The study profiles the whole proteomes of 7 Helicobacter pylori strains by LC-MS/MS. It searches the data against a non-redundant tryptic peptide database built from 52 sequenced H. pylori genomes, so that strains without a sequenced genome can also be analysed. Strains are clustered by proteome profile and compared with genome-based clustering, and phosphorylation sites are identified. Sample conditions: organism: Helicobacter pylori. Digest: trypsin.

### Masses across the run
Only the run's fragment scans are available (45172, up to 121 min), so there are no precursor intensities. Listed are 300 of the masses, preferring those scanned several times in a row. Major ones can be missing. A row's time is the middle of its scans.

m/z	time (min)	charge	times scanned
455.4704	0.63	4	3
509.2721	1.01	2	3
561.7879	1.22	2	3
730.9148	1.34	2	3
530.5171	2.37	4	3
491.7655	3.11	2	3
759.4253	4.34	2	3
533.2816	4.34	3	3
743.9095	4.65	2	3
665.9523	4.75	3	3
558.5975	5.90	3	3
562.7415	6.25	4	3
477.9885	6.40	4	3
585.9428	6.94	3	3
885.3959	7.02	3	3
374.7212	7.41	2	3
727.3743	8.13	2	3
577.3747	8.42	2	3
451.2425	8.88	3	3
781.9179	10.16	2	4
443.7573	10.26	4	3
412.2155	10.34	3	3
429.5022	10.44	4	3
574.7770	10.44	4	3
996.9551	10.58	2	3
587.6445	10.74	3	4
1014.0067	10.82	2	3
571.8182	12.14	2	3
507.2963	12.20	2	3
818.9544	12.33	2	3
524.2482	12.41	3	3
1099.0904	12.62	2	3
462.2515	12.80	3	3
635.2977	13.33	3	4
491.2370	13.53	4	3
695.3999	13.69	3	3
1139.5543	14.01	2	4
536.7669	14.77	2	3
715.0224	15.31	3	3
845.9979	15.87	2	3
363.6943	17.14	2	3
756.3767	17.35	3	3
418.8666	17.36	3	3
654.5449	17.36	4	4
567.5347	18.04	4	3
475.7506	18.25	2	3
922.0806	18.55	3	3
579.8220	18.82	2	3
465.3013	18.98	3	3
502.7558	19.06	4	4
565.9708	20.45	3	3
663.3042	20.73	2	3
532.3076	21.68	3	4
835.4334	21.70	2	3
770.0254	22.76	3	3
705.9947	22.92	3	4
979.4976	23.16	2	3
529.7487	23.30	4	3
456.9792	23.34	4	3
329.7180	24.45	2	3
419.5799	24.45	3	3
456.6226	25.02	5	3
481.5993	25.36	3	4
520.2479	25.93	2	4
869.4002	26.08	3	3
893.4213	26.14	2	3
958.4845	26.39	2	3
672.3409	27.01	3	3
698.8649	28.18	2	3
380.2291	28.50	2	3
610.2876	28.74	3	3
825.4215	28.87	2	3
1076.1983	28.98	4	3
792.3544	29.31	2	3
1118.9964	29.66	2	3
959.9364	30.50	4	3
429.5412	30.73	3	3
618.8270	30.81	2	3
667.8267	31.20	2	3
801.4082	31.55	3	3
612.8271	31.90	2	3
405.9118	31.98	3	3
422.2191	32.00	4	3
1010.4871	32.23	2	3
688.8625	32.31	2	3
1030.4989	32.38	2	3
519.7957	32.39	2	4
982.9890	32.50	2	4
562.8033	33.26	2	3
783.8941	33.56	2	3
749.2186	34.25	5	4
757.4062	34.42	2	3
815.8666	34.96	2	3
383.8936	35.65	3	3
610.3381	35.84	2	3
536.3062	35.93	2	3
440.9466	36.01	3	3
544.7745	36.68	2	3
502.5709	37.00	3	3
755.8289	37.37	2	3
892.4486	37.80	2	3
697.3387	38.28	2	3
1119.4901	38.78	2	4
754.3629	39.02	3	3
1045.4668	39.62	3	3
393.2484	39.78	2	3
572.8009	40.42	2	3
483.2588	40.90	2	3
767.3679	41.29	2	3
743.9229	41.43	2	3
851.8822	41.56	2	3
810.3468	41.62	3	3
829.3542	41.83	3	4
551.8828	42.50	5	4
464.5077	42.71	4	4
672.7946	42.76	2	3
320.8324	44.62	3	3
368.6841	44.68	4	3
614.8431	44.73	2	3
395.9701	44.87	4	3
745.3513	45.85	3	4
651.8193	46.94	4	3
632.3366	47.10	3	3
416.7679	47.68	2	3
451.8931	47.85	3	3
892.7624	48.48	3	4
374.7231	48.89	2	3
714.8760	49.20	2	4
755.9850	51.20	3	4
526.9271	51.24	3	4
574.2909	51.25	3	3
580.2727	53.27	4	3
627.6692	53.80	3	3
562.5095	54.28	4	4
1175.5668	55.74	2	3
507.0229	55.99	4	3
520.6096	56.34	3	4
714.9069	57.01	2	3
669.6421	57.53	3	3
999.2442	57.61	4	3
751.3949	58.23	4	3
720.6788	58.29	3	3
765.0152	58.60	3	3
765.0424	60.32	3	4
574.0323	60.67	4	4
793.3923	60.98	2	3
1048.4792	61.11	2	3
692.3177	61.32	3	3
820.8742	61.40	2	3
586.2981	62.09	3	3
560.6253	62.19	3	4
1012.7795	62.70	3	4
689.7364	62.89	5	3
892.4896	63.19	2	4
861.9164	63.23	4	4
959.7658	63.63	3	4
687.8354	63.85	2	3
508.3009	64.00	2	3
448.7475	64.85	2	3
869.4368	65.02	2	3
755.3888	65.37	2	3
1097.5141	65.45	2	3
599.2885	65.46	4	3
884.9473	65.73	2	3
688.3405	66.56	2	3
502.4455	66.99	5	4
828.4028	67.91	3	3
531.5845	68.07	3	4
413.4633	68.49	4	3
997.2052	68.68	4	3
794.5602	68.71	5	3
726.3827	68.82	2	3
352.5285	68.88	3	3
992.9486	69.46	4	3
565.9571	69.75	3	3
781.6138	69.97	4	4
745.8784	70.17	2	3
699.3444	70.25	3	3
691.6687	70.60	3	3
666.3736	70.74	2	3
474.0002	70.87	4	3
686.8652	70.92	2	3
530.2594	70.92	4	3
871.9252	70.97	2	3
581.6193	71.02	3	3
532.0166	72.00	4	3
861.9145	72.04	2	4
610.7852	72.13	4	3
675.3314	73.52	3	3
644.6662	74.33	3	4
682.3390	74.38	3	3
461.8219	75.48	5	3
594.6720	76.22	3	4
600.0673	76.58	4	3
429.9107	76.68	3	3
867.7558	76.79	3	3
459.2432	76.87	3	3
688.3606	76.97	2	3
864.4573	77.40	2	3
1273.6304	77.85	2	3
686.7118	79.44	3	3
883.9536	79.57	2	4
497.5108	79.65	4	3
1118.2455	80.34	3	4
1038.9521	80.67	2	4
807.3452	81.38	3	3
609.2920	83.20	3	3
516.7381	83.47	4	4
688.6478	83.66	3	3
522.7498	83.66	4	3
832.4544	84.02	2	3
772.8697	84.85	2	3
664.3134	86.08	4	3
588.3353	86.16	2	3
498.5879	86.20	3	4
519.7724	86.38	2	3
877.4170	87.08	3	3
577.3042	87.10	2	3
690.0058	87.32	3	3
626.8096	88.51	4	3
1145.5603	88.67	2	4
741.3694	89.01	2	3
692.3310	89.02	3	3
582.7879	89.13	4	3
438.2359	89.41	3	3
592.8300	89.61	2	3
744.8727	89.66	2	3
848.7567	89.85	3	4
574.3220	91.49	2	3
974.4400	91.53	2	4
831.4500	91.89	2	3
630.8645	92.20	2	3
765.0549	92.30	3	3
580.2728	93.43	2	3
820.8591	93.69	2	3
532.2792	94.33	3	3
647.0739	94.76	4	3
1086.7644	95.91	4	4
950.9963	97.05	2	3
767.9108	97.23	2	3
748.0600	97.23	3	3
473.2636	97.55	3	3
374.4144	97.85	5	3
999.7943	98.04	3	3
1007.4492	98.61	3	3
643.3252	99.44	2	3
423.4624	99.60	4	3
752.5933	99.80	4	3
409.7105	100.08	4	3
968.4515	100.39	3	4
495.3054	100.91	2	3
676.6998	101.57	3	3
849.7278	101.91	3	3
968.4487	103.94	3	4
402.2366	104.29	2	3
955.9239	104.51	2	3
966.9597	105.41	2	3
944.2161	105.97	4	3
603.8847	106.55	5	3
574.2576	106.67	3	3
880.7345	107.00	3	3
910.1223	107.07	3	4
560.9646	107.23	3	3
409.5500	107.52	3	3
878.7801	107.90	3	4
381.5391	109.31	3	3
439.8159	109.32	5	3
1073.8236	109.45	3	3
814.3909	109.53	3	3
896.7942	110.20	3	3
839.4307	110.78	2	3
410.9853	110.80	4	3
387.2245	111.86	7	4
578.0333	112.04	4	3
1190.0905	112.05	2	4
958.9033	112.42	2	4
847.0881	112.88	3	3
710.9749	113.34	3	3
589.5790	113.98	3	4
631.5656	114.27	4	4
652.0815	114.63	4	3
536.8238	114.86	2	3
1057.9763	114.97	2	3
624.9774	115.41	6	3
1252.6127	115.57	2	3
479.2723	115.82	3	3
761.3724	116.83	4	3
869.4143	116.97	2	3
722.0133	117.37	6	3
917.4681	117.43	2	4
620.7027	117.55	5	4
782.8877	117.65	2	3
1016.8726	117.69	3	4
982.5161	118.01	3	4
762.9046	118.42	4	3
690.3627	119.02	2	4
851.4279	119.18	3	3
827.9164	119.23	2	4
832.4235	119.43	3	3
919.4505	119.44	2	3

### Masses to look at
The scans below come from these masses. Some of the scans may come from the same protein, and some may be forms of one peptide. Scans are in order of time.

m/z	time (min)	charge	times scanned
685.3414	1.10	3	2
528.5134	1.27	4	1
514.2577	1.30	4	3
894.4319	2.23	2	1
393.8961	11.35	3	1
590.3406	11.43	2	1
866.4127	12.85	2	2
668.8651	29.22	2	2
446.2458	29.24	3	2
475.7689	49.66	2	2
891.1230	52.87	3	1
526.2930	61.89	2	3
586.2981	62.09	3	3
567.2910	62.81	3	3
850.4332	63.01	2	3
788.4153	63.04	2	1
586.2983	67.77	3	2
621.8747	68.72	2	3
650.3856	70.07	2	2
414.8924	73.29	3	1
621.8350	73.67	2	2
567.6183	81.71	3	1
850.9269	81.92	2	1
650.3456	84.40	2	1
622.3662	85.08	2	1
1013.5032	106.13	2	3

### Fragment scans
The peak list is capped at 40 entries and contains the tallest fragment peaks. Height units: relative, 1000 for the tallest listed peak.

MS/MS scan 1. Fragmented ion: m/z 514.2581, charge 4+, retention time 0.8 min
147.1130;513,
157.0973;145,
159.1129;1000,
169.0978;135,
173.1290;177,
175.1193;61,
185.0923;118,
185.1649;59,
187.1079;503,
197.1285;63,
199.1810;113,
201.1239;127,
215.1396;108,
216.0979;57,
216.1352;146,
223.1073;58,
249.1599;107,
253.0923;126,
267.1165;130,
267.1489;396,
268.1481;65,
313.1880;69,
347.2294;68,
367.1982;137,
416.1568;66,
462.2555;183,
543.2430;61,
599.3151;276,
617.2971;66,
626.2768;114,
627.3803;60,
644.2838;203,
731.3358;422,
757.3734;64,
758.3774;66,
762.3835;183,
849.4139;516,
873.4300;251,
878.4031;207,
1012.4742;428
Peptide: VSVPSKDDTIYSYHDSIK, 90%
Protein: Do family serine endopeptidase (RGC53_04820, A0AAP9ADB9)
Matched peaks:
159.1129 a2
849.4139 y7
147.1130 y1
187.1079 b2
1012.4742 y8
599.3151 y5
762.3835 y6
462.2555 y4
173.1290 internal-SI-CO
216.1352 internal-SK
157.0973 internal-PS-CO
169.0978 b2-H2O
201.1239 internal-SI
253.0923 internal-HD
185.0923 internal-PS
215.1396 internal-TI
313.1880 internal-PSK
347.2294 y3
416.1568 internal-YHD
197.1285 internal-VP
543.2430 internal-PSKDD

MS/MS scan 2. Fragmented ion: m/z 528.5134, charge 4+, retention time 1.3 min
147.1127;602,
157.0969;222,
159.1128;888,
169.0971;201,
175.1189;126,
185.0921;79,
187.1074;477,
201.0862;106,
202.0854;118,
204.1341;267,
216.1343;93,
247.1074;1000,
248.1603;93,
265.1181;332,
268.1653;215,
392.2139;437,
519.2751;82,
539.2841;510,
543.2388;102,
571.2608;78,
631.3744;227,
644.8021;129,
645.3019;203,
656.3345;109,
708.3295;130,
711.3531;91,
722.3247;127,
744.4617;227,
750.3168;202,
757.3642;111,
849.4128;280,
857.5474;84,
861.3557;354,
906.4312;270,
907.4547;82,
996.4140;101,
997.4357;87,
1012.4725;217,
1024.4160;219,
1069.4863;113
Peptide: VSVPSKDDTIYSYHD(cam)SIK, 25%; VSVPSKDDTIYSYH(cam)DSIK, 5%; VSVPSKDDTIYSYHDSIK(cam), 5%
Protein: Do family serine endopeptidase (RGC53_04820, A0AAP9ADB9), if the peptide is right
Matched peaks (best match):
159.1128 a2
147.1127 y1
187.1074 b2
906.4312 y7
268.1653 b3-H2O
169.0971 b2-H2O
1069.4863 y8
656.3345 y5
543.2388 internal-PSKDD
519.2751 y4

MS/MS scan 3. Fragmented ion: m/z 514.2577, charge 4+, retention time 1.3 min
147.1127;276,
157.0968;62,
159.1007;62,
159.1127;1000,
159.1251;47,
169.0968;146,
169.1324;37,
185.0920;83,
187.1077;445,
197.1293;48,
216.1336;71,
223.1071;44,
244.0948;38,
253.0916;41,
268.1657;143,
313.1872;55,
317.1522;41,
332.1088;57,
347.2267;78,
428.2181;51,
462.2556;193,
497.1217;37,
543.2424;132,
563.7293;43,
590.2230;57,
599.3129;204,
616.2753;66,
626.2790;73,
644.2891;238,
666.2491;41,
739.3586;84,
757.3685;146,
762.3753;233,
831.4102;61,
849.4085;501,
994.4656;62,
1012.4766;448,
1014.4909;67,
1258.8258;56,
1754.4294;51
The same precursor as scan 1. Shared peaks include that scan's b2, y1, y3, y4, y5, y6, y7 and y8.
Peptide: VSVPSKDDTIYSYHDSIK, 90%
Protein: Do family serine endopeptidase (RGC53_04820, A0AAP9ADB9)
Matched peaks:
159.1127 a2
849.4085 y7
1012.4766 y8
187.1077 b2
147.1127 y1
644.2891 internal-PSKDDT
762.3753 y6
599.3129 y5
462.2556 y4
169.0968 b2-H2O
268.1657 b3-H2O
543.2424 internal-PSKDD
185.0920 internal-PS
347.2267 y3
216.1336 internal-SK
157.0968 internal-PS-CO
994.4656 y8-H2O
332.1088 internal-DDT
313.1872 internal-PSK
197.1293 internal-VP
253.0916 internal-HD
169.1324 internal-VP-CO

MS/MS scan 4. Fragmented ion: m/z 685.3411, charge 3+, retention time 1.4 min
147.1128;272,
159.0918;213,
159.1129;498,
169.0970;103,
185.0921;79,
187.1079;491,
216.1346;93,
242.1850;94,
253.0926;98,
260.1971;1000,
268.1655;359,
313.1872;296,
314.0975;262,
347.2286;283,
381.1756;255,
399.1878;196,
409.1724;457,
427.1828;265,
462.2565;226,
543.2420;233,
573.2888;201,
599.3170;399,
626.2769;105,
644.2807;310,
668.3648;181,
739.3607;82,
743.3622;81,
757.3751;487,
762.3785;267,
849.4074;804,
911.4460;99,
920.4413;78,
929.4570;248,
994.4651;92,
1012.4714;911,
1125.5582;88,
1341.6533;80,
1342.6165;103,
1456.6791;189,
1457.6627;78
Same neutral mass as scan 3, in a different charge state and at about the same time. The peaks in common include that scan's b2, y1, y3, y4, y5, y6, y7 and y8.
Peptide: VSVPSKDDTIYSYHDSIK, 99%
Protein: Do family serine endopeptidase (RGC53_04820, A0AAP9ADB9)
Matched peaks:
260.1971 y2
1012.4714 y8
849.4074 y7
159.1129 a2
187.1079 b2
599.3170 y5
268.1655 b3-H2O
313.1872 internal-PSK
347.2286 y3
147.1128 y1
762.3785 y6
929.4570 b9
543.2420 internal-PSKDD
462.2565 y4
169.0970 b2-H2O
911.4460 b9-H2O
253.0926 internal-HD
242.1850 y2-H2O
216.1346 internal-SK
994.4651 y8-H2O
1125.5582 y9
185.0921 internal-PS

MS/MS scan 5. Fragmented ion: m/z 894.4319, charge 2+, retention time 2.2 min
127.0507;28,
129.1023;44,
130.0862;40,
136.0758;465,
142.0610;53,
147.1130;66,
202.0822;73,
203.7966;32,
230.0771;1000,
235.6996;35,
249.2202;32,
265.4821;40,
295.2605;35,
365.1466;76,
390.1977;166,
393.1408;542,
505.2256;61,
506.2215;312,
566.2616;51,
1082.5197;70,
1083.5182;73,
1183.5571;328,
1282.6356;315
Peptide: (cam)-DGYIVTNNHVIDGADK, 65%; D(cam)GYIVTNNHVIDGADK, 5%
Protein: Do family serine endopeptidase (RGC53_04820, A0AAP9ADB9), if the peptide is right
Matched peaks (best match):
230.0771 b2
393.1408 b3
136.0758 imm Y
1183.5571 y11
1282.6356 y12
506.2215 b4
390.1977 y4
365.1466 a3
202.0822 a2
1083.5182 y10 M+1
1082.5197 y10
147.1130 y1
505.2256 y5
129.1023 y1-H2O
130.0862 y1-NH3

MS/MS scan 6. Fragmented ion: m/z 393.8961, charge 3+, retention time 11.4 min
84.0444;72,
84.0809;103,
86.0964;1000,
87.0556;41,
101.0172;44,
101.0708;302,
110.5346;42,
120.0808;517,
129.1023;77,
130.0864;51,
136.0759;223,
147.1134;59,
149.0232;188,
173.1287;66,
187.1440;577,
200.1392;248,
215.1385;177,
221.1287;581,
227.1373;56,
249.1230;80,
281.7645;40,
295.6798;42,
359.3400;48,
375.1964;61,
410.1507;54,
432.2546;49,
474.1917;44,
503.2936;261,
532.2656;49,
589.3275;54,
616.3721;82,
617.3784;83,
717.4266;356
Peptide: TFTLTLAERK, 99%
Protein: Do family serine endopeptidase (RGC53_04820, A0AAP9ADB9)
Matched peaks:
86.0964 imm L/I
221.1287 a2
187.1440 internal-TL-CO
120.0808 imm F
717.4266 y6
503.2936 y4
215.1385 internal-TL
84.0809 imm K-NH3
616.3721 y5
249.1230 b2
129.1023 y1-H2O
84.0444 imm E-H2O
147.1134 y1
130.0864 y1-NH3
432.2546 y3

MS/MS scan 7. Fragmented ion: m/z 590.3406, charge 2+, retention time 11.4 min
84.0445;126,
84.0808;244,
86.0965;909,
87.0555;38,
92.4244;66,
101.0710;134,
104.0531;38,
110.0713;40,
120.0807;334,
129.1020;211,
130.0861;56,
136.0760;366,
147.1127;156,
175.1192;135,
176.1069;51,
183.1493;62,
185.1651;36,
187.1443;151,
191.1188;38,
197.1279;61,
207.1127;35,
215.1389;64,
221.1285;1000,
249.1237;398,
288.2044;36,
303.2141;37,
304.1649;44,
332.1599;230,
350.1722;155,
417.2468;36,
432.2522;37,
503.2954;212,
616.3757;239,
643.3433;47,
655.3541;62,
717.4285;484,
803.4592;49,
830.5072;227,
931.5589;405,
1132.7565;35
Same neutral mass as scan 6, in a different charge state and at about the same time. Recurring here: that scan's b2, y1, y3, y4, y5 and y6.
Peptide: TFTLTLAERK, 99%
Protein: Do family serine endopeptidase (RGC53_04820, A0AAP9ADB9)
Matched peaks:
221.1285 a2
86.0965 imm L/I
717.4285 y6
931.5589 y8
249.1237 b2
120.0807 imm F
84.0808 imm K-NH3
616.3757 y5
332.1599 b3-H2O
830.5072 y7
503.2954 y4
129.1020 y1-H2O
147.1127 y1
350.1722 b3
187.1443 internal-TL-CO
84.0445 imm E-H2O
215.1389 internal-TL
197.1279 internal-TL-H2O
130.0861 y1-NH3
303.2141 y2
432.2522 y3

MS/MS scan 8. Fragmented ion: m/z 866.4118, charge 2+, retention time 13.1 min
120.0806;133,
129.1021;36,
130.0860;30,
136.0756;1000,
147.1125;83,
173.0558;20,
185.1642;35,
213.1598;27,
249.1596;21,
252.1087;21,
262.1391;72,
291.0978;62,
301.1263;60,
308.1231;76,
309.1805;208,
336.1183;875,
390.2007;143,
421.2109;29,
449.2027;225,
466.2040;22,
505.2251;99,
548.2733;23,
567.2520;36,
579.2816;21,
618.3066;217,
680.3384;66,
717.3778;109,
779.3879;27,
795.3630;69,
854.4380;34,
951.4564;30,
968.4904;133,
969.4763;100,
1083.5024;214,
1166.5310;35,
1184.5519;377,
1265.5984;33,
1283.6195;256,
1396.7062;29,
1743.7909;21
Peptide: DGYIVTN(deam)NHVIDGADK, 80%; DGYIVTNN(deam)HVIDGADK, 20%
Protein: Do family serine endopeptidase (RGC53_04820, A0AAP9ADB9)
Matched peaks (best match):
136.0756 imm Y
336.1183 b3
1184.5519 y11
1283.6195 y12
449.2027 b4
618.3066 y6
1083.5024 y10
390.2007 y4
968.4904 y9
717.3778 y7
505.2251 y5
147.1125 y1
308.1231 a3
262.1391 y2
129.1021 y1-H2O
185.1642 internal-IV-CO
1166.5310 y11-H2O
854.4380 y8
1265.5984 y12-H2O
130.0860 y1-NH3
951.4564 y9-NH3
421.2109 a4
1396.7062 y13
213.1598 internal-IV
548.2733 b5
466.2040 internal-N(deam)NHV
252.1087 internal-NH
173.0558 b2

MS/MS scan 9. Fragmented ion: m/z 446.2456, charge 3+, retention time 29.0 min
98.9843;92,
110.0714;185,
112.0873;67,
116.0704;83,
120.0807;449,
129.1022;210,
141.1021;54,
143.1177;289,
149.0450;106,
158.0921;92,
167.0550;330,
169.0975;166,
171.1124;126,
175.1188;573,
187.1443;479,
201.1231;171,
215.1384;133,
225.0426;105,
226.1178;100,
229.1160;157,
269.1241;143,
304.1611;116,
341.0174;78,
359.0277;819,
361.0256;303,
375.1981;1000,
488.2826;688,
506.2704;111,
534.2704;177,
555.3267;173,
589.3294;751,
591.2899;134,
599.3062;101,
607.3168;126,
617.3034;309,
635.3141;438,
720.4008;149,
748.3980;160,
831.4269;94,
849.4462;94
Peptide: ERTFTLTLAER, 99%
Protein: Do family serine endopeptidase (RGC53_04820, A0AAP9ADB9)
Matched peaks:
375.1981 y3
589.3294 y5
488.2826 y4
175.1188 y1
187.1443 internal-TL-CO
120.0807 imm F
635.3141 b5
617.3034 b5-H2O
534.2704 b4
748.3980 b6
720.4008 a6
269.1241 b2-NH3
215.1384 internal-TL
607.3168 a5
304.1611 y2
506.2704 a4
849.4462 b7
831.4269 b7-H2O
158.0921 y1-NH3
112.0873 imm R-NH3

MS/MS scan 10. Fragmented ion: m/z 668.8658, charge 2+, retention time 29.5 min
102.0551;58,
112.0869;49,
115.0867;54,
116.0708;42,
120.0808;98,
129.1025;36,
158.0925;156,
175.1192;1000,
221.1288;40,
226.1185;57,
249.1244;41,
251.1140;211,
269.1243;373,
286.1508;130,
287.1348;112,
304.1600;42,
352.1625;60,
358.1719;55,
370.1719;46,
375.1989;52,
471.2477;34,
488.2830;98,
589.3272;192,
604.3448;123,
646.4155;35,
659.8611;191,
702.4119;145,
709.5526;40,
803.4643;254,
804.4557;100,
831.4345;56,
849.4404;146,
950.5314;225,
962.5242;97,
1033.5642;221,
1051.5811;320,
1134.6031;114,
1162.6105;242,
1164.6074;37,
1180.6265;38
Same neutral mass as scan 9, at another charge. Shared peaks include scan 9's b7, y1, y2, y3, y4 and y5.
Peptide: ERTFTLTLAER, 99%
Protein: Do family serine endopeptidase (RGC53_04820, A0AAP9ADB9)
Matched peaks:
175.1192 y1
269.1243 b2-NH3
1051.5811 y9
803.4643 y7
1162.6105 b10
950.5314 y8
1033.5642 b9
589.3272 y5
659.8611 prec-H2O 2+
158.0925 y1-NH3
849.4404 b7
702.4119 y6
286.1508 b2
604.3448 y10 2+
287.1348 y2-NH3
488.2830 y4
120.0808 imm F
962.5242 b8
102.0551 a1
831.4345 b7-H2O
358.1719 y3-NH3
375.1989 y3
112.0869 imm R-NH3
370.1719 b3-NH3
304.1600 y2
249.1244 internal-TF
221.1288 internal-TF-CO

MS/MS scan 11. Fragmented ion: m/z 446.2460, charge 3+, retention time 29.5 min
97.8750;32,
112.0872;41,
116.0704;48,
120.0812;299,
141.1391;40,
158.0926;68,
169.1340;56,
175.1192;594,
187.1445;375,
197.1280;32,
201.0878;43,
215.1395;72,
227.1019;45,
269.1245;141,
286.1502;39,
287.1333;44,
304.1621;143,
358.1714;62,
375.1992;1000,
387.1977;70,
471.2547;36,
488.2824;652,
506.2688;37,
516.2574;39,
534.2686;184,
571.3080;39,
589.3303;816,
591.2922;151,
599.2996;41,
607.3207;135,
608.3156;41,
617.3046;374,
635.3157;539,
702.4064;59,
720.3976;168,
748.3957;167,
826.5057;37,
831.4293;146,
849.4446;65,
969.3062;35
The same neutral mass as scan 10, in a different charge state and at about the same time. The peaks in common include that scan's b2, b7, y1, y2, y3, y4, y5 and y6.
Peptide: ERTFTLTLAER, 99%
Protein: Do family serine endopeptidase (RGC53_04820, A0AAP9ADB9)
Matched peaks:
375.1992 y3
589.3303 y5
488.2824 y4
175.1192 y1
635.3157 b5
187.1445 internal-TL-CO
617.3046 b5-H2O
120.0812 imm F
534.2686 b4
748.3957 b6
831.4293 b7-H2O
304.1621 y2
269.1245 b2-NH3
607.3207 a5
215.1395 internal-TL
387.1977 b3
158.0926 y1-NH3
849.4446 b7
358.1714 y3-NH3
702.4064 y6
287.1333 y2-NH3
201.0878 internal-AE
112.0872 imm R-NH3
286.1502 b2
516.2574 b4-H2O
506.2688 a4
471.2547 y4-NH3
197.1280 internal-TL-H2O

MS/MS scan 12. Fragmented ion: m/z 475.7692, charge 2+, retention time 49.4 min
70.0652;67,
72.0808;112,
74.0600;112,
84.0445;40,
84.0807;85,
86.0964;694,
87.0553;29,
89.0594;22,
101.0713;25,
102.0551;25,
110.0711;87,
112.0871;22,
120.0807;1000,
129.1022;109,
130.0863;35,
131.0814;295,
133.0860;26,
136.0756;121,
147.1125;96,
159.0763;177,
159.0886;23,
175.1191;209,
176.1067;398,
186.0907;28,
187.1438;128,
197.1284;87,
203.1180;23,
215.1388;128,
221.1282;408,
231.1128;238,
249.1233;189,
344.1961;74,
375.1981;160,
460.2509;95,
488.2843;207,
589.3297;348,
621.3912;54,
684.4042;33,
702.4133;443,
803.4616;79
Relative to scan 9, this peptide measures about 386.19 Da lighter. Recurring here: scan 9's y1, y3, y4 and y5. Shifted by that mass: that scan's b5 to 249.1233 (b2 here).
Peptide: FTLTLAER, 99%
Protein: Do family serine endopeptidase (RGC53_04820, A0AAP9ADB9)
Matched peaks:
120.0807 imm F
86.0964 imm L/I
702.4133 y6
221.1282 a2
589.3297 y5
231.1128 b2-H2O
175.1191 y1
488.2843 y4
249.1233 b2
375.1981 y3
215.1388 internal-TL
187.1438 internal-TL-CO
74.0600 imm T
197.1284 internal-TL-H2O
803.4616 y7
344.1961 b3-H2O
84.0445 imm E-H2O
684.4042 y6-H2O
102.0551 imm E
112.0871 imm R-NH3

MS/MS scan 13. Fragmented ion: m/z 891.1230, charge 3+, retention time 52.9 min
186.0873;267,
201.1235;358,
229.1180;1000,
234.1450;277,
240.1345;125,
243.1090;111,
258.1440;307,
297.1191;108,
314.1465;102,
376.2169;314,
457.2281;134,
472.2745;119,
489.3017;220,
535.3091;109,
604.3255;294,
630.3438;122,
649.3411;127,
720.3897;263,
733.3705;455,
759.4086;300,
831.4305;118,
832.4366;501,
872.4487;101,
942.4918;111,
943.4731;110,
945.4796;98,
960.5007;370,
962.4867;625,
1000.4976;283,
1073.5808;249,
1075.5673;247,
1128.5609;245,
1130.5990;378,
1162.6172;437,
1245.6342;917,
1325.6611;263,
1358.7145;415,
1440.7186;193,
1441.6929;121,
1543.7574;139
Peptide: KETISAQNGAQGQLN(deam)GLQVEDLTQK, 90%
Protein: Do family serine endopeptidase (RGC53_04820, A0AAP9ADB9)
Matched peaks:
229.1180 internal-LN(deam)
1245.6342 y11
832.4366 y7
733.3705 y6
1358.7145 y12
1130.5990 y10
960.5007 y8
201.1235 internal-IS
376.2169 y3
258.1440 b2
604.3255 y5
1000.4976 b10
186.0873 internal-QG
1073.5808 y9
1128.5609 b11
489.3017 y4
457.2281 internal-VEDL
240.1345 b2-H2O
630.3438 b6
472.2745 b4
243.1090 internal-QN
942.4918 y8-H2O
943.4731 y8-NH3
314.1465 internal-AQN
872.4487 b8

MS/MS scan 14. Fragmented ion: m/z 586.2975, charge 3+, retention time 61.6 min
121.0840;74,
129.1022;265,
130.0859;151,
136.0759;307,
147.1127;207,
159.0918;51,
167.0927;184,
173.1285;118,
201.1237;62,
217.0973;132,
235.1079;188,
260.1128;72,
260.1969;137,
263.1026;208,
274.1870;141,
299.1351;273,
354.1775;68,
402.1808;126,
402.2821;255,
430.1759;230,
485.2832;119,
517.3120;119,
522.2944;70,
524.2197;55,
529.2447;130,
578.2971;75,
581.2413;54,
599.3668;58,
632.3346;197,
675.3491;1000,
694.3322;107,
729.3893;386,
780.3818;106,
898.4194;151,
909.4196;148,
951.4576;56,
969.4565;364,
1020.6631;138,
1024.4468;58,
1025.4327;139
Peptide: (cam)-TGGNHGIGFAIPSNMVK, 50%; TGGNH(cam)GIGFAIPSNMVK, 20%
Protein: Do family serine endopeptidase (RGC53_04820, A0AAP9ADB9), if the peptide is right
Matched peaks (best match):
675.3491 y6
969.4565 b10
299.1351 internal-PSN
129.1022 y1-H2O
430.1759 internal-PSNM
147.1127 y1
130.0859 y1-NH3
898.4194 b9
529.2447 internal-PSNMV
694.3322 b7
578.2971 y5
951.4576 b10-H2O
524.2197 b5
581.2413 b6

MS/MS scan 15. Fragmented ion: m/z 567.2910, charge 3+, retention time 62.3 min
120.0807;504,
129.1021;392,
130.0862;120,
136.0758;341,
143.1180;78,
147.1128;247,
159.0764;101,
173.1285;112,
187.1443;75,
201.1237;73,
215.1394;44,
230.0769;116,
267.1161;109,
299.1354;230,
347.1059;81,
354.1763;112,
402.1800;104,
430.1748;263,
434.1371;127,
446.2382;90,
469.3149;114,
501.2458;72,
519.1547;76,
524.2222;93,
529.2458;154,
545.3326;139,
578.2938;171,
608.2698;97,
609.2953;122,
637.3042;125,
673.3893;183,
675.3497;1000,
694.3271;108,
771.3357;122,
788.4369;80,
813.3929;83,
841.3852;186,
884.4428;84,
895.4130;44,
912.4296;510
Peptide: TGGNHGIGFAIPSNMVK, 99%
Protein: Do family serine endopeptidase (RGC53_04820, A0AAP9ADB9)
Matched peaks:
675.3497 y6
912.4296 b10
120.0807 imm F
129.1021 y1-H2O
430.1748 internal-PSNM
147.1128 y1
299.1354 internal-PSN
841.3852 b9
578.2938 y5
529.2458 internal-PSNMV
637.3042 b7
130.0862 y1-NH3
694.3271 b8
159.0764 b2
524.2222 b6
884.4428 a10
788.4369 y7
895.4130 b10-NH3

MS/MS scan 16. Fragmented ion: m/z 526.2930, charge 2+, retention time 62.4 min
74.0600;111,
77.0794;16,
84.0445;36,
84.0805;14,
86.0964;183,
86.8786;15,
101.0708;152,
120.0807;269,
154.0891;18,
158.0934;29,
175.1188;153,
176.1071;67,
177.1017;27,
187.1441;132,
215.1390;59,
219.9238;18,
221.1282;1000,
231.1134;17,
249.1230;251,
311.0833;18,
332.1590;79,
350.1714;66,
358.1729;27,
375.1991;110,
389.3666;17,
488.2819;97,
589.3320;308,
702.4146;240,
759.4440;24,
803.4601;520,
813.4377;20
Compared with scan 12, the neutral mass is about 101.05 Da heavier. Shared peaks include that scan's y1, y3, y4, y5, y6 and y7. Shifted by that mass: scan 12's b2 to 350.1714 (b3 here).
Peptide: TFTLTLAER, 99%
Protein: Do family serine endopeptidase (RGC53_04820, A0AAP9ADB9)
Matched peaks:
221.1282 a2
803.4601 y7
589.3320 y5
120.0807 imm F
249.1230 b2
702.4146 y6
86.0964 imm L/I
175.1188 y1
187.1441 internal-TL-CO
74.0600 a1
375.1991 y3
488.2819 y4
332.1590 b3-H2O
350.1714 b3
215.1390 internal-TL
84.0445 imm E-H2O
158.0934 y1-NH3
358.1729 y3-NH3
231.1134 b2-H2O

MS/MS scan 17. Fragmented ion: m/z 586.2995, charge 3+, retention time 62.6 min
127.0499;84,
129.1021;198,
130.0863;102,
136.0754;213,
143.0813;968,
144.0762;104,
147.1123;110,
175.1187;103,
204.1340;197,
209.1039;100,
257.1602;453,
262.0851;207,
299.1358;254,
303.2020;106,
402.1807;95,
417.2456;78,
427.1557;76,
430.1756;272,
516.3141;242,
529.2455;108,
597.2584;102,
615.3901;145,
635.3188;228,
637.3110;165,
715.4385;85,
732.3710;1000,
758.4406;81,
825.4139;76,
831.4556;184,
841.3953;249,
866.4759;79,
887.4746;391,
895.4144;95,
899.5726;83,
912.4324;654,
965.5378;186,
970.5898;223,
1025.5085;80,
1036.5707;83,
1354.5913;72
Peptide: TGGNHGIGFAIPSNM(cam)VK, 30%
Protein: Do family serine endopeptidase (RGC53_04820, A0AAP9ADB9), if the peptide is right
Matched peaks:
732.3710 y6
912.4324 b10
299.1358 internal-PSN
841.3953 b9
635.3188 y5
129.1021 y1-H2O
637.3110 b7
147.1123 y1
130.0863 y1-NH3
402.1807 internal-NM(cam)V
895.4144 b10-NH3
1025.5085 b11

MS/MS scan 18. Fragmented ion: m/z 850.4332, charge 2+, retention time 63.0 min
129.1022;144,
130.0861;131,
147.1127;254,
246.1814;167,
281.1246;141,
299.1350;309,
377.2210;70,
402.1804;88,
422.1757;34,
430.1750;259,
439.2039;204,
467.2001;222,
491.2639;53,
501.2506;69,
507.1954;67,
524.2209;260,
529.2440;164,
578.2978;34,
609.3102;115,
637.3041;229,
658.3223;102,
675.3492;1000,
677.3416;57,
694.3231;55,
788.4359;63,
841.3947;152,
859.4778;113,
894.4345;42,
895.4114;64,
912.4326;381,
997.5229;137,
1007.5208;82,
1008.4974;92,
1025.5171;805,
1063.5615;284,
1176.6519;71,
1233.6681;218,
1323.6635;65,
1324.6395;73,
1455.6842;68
Same neutral mass as scan 15, in a different charge state. The peaks in common include scan 15's b7, b8, b9, b10, y1, y5, y6 and y7.
Peptide: TGGNHGIGFAIPSNMVK, 99%
Protein: Do family serine endopeptidase (RGC53_04820, A0AAP9ADB9)
Matched peaks:
675.3492 y6
1025.5171 b11
912.4326 b10
299.1350 internal-PSN
1063.5615 y10
524.2209 b6
430.1750 internal-PSNM
147.1127 y1
637.3041 b7
467.2001 b5
1233.6681 y12
439.2039 a5
246.1814 y2
529.2440 internal-PSNMV
841.3947 b9
129.1022 y1-H2O
281.1246 internal-PSN-H2O
997.5229 a11
130.0861 y1-NH3
609.3102 a7
859.4778 y8
658.3223 y6-NH3
1008.4974 b11-NH3
1176.6519 y11
377.2210 y3
507.1954 b6-NH3
895.4114 b10-NH3
788.4359 y7
694.3231 b8
491.2639 y4
578.2978 y5

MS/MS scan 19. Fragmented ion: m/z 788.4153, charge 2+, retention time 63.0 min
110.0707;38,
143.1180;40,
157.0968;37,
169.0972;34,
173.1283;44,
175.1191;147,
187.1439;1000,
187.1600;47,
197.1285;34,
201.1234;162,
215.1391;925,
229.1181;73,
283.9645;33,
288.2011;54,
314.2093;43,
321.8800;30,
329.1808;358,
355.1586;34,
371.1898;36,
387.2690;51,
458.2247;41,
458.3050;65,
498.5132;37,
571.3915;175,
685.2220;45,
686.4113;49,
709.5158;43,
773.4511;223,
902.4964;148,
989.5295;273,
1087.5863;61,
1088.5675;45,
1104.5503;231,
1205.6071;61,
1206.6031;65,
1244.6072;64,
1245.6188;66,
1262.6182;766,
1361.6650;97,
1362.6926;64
Peptide: TLVGTDSESDLAVIR, 99%
Protein: Do family serine endopeptidase (RGC53_04820, A0AAP9ADB9)
Matched peaks:
187.1439 a2
215.1391 b2
1262.6182 y12
989.5295 y9
1104.5503 y10
773.4511 y7
571.3915 y5
201.1234 internal-DL-CO
902.4964 y8
175.1191 y1
1361.6650 y13
229.1181 internal-DL
1245.6188 y12-NH3
458.3050 y4
1206.6031 y11 M+1
1244.6072 y12-H2O
1205.6071 y11
288.2011 y2
387.2690 y3
686.4113 y6
314.2093 b3
157.0968 internal-VG
197.1285 b2-H2O

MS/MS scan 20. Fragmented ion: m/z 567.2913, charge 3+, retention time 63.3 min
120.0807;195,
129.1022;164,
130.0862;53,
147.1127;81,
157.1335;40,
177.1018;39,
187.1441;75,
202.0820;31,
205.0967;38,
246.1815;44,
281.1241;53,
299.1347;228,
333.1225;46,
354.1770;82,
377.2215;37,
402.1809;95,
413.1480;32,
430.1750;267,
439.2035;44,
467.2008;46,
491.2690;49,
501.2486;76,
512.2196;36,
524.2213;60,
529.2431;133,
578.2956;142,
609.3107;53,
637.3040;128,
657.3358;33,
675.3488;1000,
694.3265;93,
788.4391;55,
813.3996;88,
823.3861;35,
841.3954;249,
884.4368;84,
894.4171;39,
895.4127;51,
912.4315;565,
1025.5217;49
The same neutral mass as scan 18, in a different charge state and at about the same time. The peaks in common include scan 18's b11, y1, y2, y3, y4, y5, y6 and y7.
Peptide: TGGNHGIGFAIPSNMVK, 99%
Protein: Do family serine endopeptidase (RGC53_04820, A0AAP9ADB9)
Matched peaks:
675.3488 y6
912.4315 b10
430.1750 internal-PSNM
841.3954 b9
299.1347 internal-PSN
120.0807 imm F
129.1022 y1-H2O
578.2956 y5
529.2431 internal-PSNMV
637.3040 b7
694.3265 b8
813.3996 a9
884.4368 a10
147.1127 y1
524.2213 b6
788.4391 y7
281.1241 internal-PSN-H2O
130.0862 y1-NH3
609.3107 a7
895.4127 b10-NH3
491.2690 y4
1025.5217 b11
333.1225 internal-SNM
467.2008 b5
246.1815 y2
439.2035 a5
177.1018 internal-GF-CO
894.4171 b10-H2O
205.0967 internal-GF
377.2215 y3
823.3861 b9-H2O
657.3358 y6-H2O
202.0820 internal-SN

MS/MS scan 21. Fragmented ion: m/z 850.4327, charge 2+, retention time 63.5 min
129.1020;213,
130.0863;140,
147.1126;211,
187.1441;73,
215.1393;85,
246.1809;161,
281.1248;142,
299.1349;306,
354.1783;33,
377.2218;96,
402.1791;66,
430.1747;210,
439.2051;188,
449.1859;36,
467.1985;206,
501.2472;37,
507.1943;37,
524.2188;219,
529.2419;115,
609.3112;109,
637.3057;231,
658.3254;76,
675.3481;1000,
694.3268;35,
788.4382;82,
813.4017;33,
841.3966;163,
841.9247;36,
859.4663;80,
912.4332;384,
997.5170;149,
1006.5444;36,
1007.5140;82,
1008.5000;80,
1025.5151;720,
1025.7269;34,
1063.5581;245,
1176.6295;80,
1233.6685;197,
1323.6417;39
Same neutral mass as scan 15, in a different charge state. Shared peaks include that scan's b6, b7, b8, b9, b10, y1, y6 and y7.
Peptide: TGGNHGIGFAIPSNMVK, 99%
Protein: Do family serine endopeptidase (RGC53_04820, A0AAP9ADB9)
Matched peaks:
675.3481 y6
1025.5151 b11
912.4332 b10
299.1349 internal-PSN
1063.5581 y10
637.3057 b7
524.2188 b6
129.1020 y1-H2O
147.1126 y1
430.1747 internal-PSNM
467.1985 b5
1233.6685 y12
439.2051 a5
841.3966 b9
246.1809 y2
997.5170 a11
281.1248 internal-PSN-H2O
130.0863 y1-NH3
529.2419 internal-PSNMV
609.3112 a7
377.2218 y3
1007.5140 b11-H2O
788.4382 y7
859.4663 y8
658.3254 y6-NH3
1323.6417 b14
507.1943 b6-NH3
449.1859 b5-H2O
841.9247 prec-NH3 2+
1006.5444 y9
694.3268 b8
813.4017 a9

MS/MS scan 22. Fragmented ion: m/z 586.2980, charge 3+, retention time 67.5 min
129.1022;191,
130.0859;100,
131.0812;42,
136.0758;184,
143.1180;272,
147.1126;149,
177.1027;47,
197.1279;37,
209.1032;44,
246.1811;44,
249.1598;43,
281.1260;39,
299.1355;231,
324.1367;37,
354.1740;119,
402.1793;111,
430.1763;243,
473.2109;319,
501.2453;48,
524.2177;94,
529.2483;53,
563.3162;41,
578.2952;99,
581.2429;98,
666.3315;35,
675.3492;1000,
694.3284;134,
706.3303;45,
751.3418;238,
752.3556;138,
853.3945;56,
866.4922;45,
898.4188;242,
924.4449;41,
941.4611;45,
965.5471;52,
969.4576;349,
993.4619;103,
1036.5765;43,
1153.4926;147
Peptide: (cam)-TGGNHGIGFAIPSNMVK, 50%; TGGNH(cam)GIGFAIPSNMVK, 20%
Protein: Do family serine endopeptidase (RGC53_04820, A0AAP9ADB9), if the peptide is right
Matched peaks (best match):
675.3492 y6
969.4576 b10
430.1763 internal-PSNM
898.4188 b9
751.3418 b8
299.1355 internal-PSN
129.1022 y1-H2O
147.1126 y1
694.3284 b7
130.0859 y1-NH3
578.2952 y5
581.2429 b6
524.2177 b5
941.4611 a10
246.1811 y2
131.0812 a1
281.1260 internal-PSN-H2O
666.3315 a7

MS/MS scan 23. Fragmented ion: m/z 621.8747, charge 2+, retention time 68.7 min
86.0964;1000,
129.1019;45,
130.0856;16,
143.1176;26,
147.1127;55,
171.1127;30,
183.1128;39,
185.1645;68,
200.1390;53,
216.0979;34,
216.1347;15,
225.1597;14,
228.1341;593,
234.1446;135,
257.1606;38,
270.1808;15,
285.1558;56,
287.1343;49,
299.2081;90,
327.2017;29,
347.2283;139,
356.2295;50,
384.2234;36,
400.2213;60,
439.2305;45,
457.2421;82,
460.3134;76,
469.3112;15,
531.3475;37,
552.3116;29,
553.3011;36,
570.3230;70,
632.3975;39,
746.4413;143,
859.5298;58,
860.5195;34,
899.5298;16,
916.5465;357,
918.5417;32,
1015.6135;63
Peptide: GGLVGINTAIISK, 99%
Protein: Do family serine endopeptidase (RGC53_04820, A0AAP9ADB9)
Matched peaks:
86.0964 imm L/I
228.1341 b3
916.5465 y9
746.4413 y7
347.2283 y3
234.1446 y2
299.2081 a4
460.3134 y4
1015.6135 y10
400.2213 internal-INTA
859.5298 y8
285.1558 internal-GIN
147.1127 y1
200.1390 a3
356.2295 a5
287.1343 internal-NTA
129.1019 y1-H2O
632.3975 y6
531.3475 y5
384.2234 b5
216.0979 internal-NT
171.1127 internal-GL
327.2017 b4
143.1176 internal-GL-CO
130.0856 y1-NH3
216.1347 y2-H2O
270.1808 internal-GLV

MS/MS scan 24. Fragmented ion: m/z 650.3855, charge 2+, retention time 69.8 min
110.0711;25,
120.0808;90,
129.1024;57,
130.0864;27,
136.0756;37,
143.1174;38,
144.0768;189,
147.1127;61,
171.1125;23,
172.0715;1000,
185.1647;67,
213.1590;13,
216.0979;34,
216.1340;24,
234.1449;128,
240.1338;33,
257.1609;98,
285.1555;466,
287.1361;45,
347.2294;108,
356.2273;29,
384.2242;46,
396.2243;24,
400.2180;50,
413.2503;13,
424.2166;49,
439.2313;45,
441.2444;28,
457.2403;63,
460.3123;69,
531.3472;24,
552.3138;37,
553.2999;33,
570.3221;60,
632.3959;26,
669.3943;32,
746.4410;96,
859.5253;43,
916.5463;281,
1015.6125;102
Against scan 23, the neutral mass is about 57.02 Da heavier. The peaks in common include scan 23's y3, y4, y5, y6, y7, y8, y9 and y10. Shifted by that mass: scan 23's b3 to 285.1555, b4 to 384.2242, b5 to 441.2444.
Peptide: (cam)-GGLVGINTAIISK, 70%
Protein: Do family serine endopeptidase (RGC53_04820, A0AAP9ADB9), if the peptide is right
Matched peaks:
172.0715 b2
285.1555 b3
916.5463 y9
144.0768 a2
234.1449 y2
347.2294 y3
1015.6125 y10
257.1609 a3
746.4410 y7
460.3123 y4
185.1647 internal-LV-CO
147.1127 y1
129.1024 y1-H2O
400.2180 internal-INTA
384.2242 b4
287.1361 internal-NTA
859.5253 y8
143.1174 internal-GL-CO
216.0979 internal-NT
356.2273 a4
441.2444 b5
130.0864 y1-NH3
632.3959 y6
531.3472 y5
216.1340 y2-H2O
171.1125 internal-GL
413.2503 a5
213.1590 internal-LV

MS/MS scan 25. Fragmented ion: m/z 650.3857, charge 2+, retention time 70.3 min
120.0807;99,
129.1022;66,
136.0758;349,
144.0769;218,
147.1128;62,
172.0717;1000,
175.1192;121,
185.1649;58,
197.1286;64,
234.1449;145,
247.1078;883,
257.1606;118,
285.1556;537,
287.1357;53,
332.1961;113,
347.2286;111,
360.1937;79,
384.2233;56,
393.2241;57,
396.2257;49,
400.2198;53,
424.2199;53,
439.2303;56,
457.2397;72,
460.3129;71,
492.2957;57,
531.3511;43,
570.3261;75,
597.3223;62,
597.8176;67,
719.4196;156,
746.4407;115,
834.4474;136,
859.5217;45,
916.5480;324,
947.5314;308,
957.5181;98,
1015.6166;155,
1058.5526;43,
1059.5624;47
Against scan 23, this peptide measures about 57.02 Da heavier. Shared peaks include that scan's y2, y3, y4, y5, y7, y8, y9 and y10. Shifted by that mass: that scan's b3 to 285.1556, b4 to 384.2233.
Peptide: (cam)-GGLVGINTAIISK, 70%
Protein: Do family serine endopeptidase (RGC53_04820, A0AAP9ADB9), if the peptide is right
Matched peaks:
172.0717 b2
285.1556 b3
916.5480 y9
144.0769 a2
1015.6166 y10
234.1449 y2
257.1606 a3
746.4407 y7
347.2286 y3
460.3129 y4
129.1022 y1-H2O
147.1128 y1
384.2233 b4
400.2198 internal-INTA
287.1357 internal-NTA
859.5217 y8
531.3511 y5

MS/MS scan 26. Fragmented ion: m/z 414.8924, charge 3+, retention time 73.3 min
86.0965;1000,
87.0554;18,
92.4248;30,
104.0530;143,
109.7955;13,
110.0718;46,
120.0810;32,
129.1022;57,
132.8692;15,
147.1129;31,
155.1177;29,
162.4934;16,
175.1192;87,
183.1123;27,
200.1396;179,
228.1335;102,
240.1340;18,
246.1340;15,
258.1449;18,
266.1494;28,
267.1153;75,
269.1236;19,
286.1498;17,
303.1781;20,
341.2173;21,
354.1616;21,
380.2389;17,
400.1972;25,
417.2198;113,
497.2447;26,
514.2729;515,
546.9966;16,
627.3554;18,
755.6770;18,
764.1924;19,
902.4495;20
Peptide: NLIGSMLPNQR, 99%
Protein: Do family serine endopeptidase (RGC53_04820, A0AAP9ADB9)
Matched peaks:
86.0965 imm L/I
514.2729 y4
200.1396 a2
104.0530 imm M
417.2198 y3
228.1335 b2
175.1192 y1
497.2447 y4-NH3
400.1972 y3-NH3
341.2173 b3
902.4495 y8
303.1781 y2
627.3554 y5
240.1340 internal-IGS-H2O
258.1449 internal-IGS
87.0554 a1
286.1498 y2-NH3

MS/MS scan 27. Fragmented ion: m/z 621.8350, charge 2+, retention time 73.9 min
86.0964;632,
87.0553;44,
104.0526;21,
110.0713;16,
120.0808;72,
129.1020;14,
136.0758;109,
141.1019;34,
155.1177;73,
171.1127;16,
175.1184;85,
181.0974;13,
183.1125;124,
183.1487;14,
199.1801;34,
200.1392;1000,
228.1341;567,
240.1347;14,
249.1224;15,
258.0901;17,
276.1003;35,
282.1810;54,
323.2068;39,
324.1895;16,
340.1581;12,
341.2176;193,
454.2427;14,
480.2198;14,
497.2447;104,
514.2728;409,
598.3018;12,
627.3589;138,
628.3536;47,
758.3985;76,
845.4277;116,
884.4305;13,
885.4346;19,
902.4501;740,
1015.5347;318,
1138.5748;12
Same neutral mass as scan 26, in a different charge state. Recurring here: scan 26's b2, b3, y1, y4, y5 and y8.
Peptide: NLIGSMLPNQR, 99%
Protein: Do family serine endopeptidase (RGC53_04820, A0AAP9ADB9)
Matched peaks:
200.1392 a2
902.4501 y8
86.0964 imm L/I
228.1341 b2
514.2728 y4
1015.5347 y9
341.2176 b3
627.3589 y5
845.4277 y7
497.2447 y4-NH3
175.1184 y1
758.3985 y6
87.0553 a1
323.2068 b3-H2O
276.1003 internal-GSM
104.0526 imm M
258.0901 internal-GSM-H2O
171.1127 internal-IG
324.1895 b3-NH3
598.3018 b6-H2O

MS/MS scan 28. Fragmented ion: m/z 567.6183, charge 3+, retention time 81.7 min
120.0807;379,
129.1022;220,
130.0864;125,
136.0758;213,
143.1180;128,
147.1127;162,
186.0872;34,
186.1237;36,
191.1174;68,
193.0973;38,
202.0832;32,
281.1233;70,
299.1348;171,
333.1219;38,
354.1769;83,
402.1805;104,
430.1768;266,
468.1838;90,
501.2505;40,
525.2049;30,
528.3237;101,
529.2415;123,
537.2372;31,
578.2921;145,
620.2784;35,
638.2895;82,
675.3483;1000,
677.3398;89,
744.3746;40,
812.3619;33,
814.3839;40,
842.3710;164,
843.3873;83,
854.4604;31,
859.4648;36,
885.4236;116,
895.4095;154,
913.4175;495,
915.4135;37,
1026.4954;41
Relative to scan 20, the neutral mass is about 0.98 Da heavier. The peaks in common include that scan's y1, y5 and y6. Shifted by that mass: scan 20's b5 to 468.1838, b6 to 525.2049, b7 to 638.2895, b9 to 842.3710, b10 to 913.4175.
Peptide: TGGN(deam)HGIGFAIPSNMVK, 90%
Protein: Do family serine endopeptidase (RGC53_04820, A0AAP9ADB9)
Matched peaks:
675.3483 y6
913.4175 b10
120.0807 imm F
430.1768 internal-PSNM
129.1022 y1-H2O
299.1348 internal-PSN
842.3710 b9
147.1127 y1
895.4095 b10-H2O
578.2921 y5
130.0864 y1-NH3
529.2415 internal-PSNMV
885.4236 a10
468.1838 b5
638.2895 b7
281.1233 internal-PSN-H2O
1026.4954 b11
814.3839 a9
333.1219 internal-SNM
859.4648 y8
620.2784 b7-H2O
202.0832 internal-SN
525.2049 b6

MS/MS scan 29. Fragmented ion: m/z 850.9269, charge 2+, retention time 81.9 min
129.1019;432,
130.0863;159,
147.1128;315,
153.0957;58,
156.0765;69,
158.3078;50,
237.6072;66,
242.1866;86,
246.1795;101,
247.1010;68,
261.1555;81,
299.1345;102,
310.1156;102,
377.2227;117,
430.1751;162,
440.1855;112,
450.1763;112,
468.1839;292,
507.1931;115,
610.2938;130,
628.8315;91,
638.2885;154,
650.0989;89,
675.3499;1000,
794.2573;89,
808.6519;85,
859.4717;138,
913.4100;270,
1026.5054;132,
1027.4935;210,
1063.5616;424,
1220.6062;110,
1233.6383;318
The same neutral mass as scan 28, in a different charge state and at about the same time. The peaks in common include that scan's b5, b7, b10, b11, y1, y6 and y8.
Peptide: TGGN(deam)HGIGFAIPSNMVK, 95%
Protein: Do family serine endopeptidase (RGC53_04820, A0AAP9ADB9)
Matched peaks:
675.3499 y6
129.1019 y1-H2O
1063.5616 y10
147.1128 y1
468.1839 b5
913.4100 b10
430.1751 internal-PSNM
130.0863 y1-NH3
638.2885 b7
859.4717 y8
1026.5054 b11
610.2938 a7
377.2227 y3
507.1931 b6-H2O
450.1763 b5-H2O
440.1855 a5
299.1345 internal-PSN
310.1156 internal-GN(deam)H
246.1795 y2

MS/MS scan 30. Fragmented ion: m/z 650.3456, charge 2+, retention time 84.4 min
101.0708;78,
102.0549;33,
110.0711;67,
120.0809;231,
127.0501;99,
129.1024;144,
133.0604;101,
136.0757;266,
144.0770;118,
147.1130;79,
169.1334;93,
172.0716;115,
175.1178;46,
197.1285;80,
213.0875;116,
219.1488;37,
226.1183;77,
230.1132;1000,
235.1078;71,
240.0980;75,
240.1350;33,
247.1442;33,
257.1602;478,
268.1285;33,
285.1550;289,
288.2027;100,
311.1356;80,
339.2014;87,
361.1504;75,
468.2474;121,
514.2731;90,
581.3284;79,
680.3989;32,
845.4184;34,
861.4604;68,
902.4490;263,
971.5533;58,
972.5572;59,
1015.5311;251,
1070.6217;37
Compared with scan 27, the neutral mass is about 57.02 Da heavier. Shared peaks include that scan's y1, y4, y7, y8 and y9. Shifted by that mass: scan 27's b2 to 285.1550.
Peptide: (cam)-NLIGSMLPNQR, 85%
Protein: Do family serine endopeptidase (RGC53_04820, A0AAP9ADB9)
Matched peaks:
257.1602 a2
285.1550 b2
902.4490 y8
1015.5311 y9
144.0770 a1
172.0716 b1
514.2731 y4
101.0708 imm Q
175.1178 y1
845.4184 y7
268.1285 b2-NH3

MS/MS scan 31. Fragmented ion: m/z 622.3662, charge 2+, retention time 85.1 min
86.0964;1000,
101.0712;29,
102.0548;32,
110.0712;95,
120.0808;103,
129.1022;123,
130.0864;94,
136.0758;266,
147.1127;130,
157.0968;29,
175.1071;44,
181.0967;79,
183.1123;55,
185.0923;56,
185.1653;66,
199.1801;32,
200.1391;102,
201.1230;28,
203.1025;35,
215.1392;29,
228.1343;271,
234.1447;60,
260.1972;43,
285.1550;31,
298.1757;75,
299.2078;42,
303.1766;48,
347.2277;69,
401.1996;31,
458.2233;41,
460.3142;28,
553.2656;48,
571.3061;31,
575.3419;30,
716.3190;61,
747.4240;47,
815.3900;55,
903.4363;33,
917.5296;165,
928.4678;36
Relative to scan 23, the neutral mass is about 0.98 Da heavier. Recurring here: that scan's b3, y1, y2, y3 and y4. Shifted by that mass: scan 23's y7 to 747.4240, y9 to 917.5296.
Peptide: GGLVGIN(deam)TAIISK, 95%
Protein: Do family serine endopeptidase (RGC53_04820, A0AAP9ADB9)
Matched peaks:
86.0964 imm L/I
228.1343 b3
917.5296 y9
147.1127 y1
129.1022 y1-H2O
200.1391 a3
130.0864 y1-NH3
347.2277 y3
234.1447 y2
183.1123 internal-IS-H2O
747.4240 y7
401.1996 internal-IN(deam)TA
157.0968 internal-VG
460.3142 y4
201.1230 internal-IS

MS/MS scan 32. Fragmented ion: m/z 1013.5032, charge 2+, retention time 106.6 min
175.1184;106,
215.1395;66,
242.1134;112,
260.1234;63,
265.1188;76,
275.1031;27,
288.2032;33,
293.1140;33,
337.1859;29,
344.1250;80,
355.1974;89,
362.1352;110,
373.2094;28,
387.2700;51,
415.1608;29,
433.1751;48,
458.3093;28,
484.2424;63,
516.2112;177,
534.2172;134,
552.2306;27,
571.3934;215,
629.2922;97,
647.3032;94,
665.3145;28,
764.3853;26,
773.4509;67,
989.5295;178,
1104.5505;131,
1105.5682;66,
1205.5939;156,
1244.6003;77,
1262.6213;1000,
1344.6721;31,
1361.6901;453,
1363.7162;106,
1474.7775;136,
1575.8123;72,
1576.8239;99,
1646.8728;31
Compared with scan 19, the neutral mass is about 450.18 Da heavier. Recurring here: scan 19's y4, y5, y7, y9, y10, y11, y12 and y13. Shifted by that mass: that scan's b2 to 665.3145 (b6 here), b3 to 764.3853 (b7 here).
Peptide: EYSATLVGTDSESDLAVIR, 99%
Protein: Do family serine endopeptidase (RGC53_04820, A0AAP9ADB9)
Matched peaks:
1262.6213 y12
1361.6901 y13
571.3934 y5
989.5295 y9
1205.5939 y11
1474.7775 y14
534.2172 b5-H2O
1104.5505 y10
242.1134 internal-SAT-H2O
362.1352 b3-H2O
175.1184 y1
1576.8239 y15 M+1
647.3032 b6-H2O
1244.6003 y12-H2O
265.1188 a2
1575.8123 y15
773.4509 y7
215.1395 internal-TL
260.1234 internal-SAT
387.2700 y3
433.1751 b4-H2O
293.1140 b2
288.2032 y2
1646.8728 y16
1344.6721 y13-NH3
458.3093 y4
373.2094 internal-SATL
665.3145 b6
552.2306 b5
275.1031 b2-H2O
764.3853 b7

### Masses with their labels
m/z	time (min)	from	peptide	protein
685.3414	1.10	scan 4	VSVPSKDDTIYSYHDSIK	Do family serine endopeptidase (A0AAP9ADB9)
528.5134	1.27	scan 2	VSVPSKDDTIYSYHD(cam)SIK (only a guess)	Do family serine endopeptidase (A0AAP9ADB9), if the peptide is right
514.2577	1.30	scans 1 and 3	VSVPSKDDTIYSYHDSIK	Do family serine endopeptidase (A0AAP9ADB9)
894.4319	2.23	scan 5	(cam)-DGYIVTNNHVIDGADK (uncertain)	Do family serine endopeptidase (A0AAP9ADB9), if the peptide is right
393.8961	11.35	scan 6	TFTLTLAERK	Do family serine endopeptidase (A0AAP9ADB9)
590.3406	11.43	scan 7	TFTLTLAERK	Do family serine endopeptidase (A0AAP9ADB9)
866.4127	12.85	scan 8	DGYIVTN(deam)NHVIDGADK (site uncertain)	Do family serine endopeptidase (A0AAP9ADB9)
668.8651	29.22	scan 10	ERTFTLTLAER	Do family serine endopeptidase (A0AAP9ADB9)
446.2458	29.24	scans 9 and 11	ERTFTLTLAER	Do family serine endopeptidase (A0AAP9ADB9)
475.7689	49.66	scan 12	FTLTLAER	Do family serine endopeptidase (A0AAP9ADB9)
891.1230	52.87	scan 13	KETISAQNGAQGQLN(deam)GLQVEDLTQK	Do family serine endopeptidase (A0AAP9ADB9)
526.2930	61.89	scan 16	TFTLTLAER	Do family serine endopeptidase (A0AAP9ADB9)
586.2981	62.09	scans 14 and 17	(cam)-TGGNHGIGFAIPSNMVK (uncertain)	Do family serine endopeptidase (A0AAP9ADB9), if the peptide is right
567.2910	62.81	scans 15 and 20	TGGNHGIGFAIPSNMVK	Do family serine endopeptidase (A0AAP9ADB9)
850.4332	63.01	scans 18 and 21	TGGNHGIGFAIPSNMVK	Do family serine endopeptidase (A0AAP9ADB9)
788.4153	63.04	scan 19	TLVGTDSESDLAVIR	Do family serine endopeptidase (A0AAP9ADB9)
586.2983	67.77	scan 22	(cam)-TGGNHGIGFAIPSNMVK (only a guess)	Do family serine endopeptidase (A0AAP9ADB9), if the peptide is right
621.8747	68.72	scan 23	GGLVGINTAIISK	Do family serine endopeptidase (A0AAP9ADB9)
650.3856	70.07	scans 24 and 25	(cam)-GGLVGINTAIISK (uncertain)	Do family serine endopeptidase (A0AAP9ADB9), if the peptide is right
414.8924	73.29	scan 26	NLIGSMLPNQR	Do family serine endopeptidase (A0AAP9ADB9)
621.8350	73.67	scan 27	NLIGSMLPNQR	Do family serine endopeptidase (A0AAP9ADB9)
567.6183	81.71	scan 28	TGGN(deam)HGIGFAIPSNMVK	Do family serine endopeptidase (A0AAP9ADB9)
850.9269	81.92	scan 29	TGGN(deam)HGIGFAIPSNMVK	Do family serine endopeptidase (A0AAP9ADB9)
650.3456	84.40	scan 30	(cam)-NLIGSMLPNQR	Do family serine endopeptidase (A0AAP9ADB9)
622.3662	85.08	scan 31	GGLVGIN(deam)TAIISK	Do family serine endopeptidase (A0AAP9ADB9)
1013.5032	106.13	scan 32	EYSATLVGTDSESDLAVIR	Do family serine endopeptidase (A0AAP9ADB9)

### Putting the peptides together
- Scans 1, 3, 4, 6, 7, 8, 9, 10, 11, 12, 13, 15, 16, 18, 19, 20, 21, 23, 26, 27, 28, 29, 30, 31 and 32: 12 peptides of Do family serine endopeptidase (RGC53_04820, A0AAP9ADB9). These scans cover residues 33-50, 109-124, 135-153, 231-260, 336-346, 357-368 and 373-397 of its 476 residues. Scans 2, 5, 14, 17, 22, 24 and 25 may belong here too.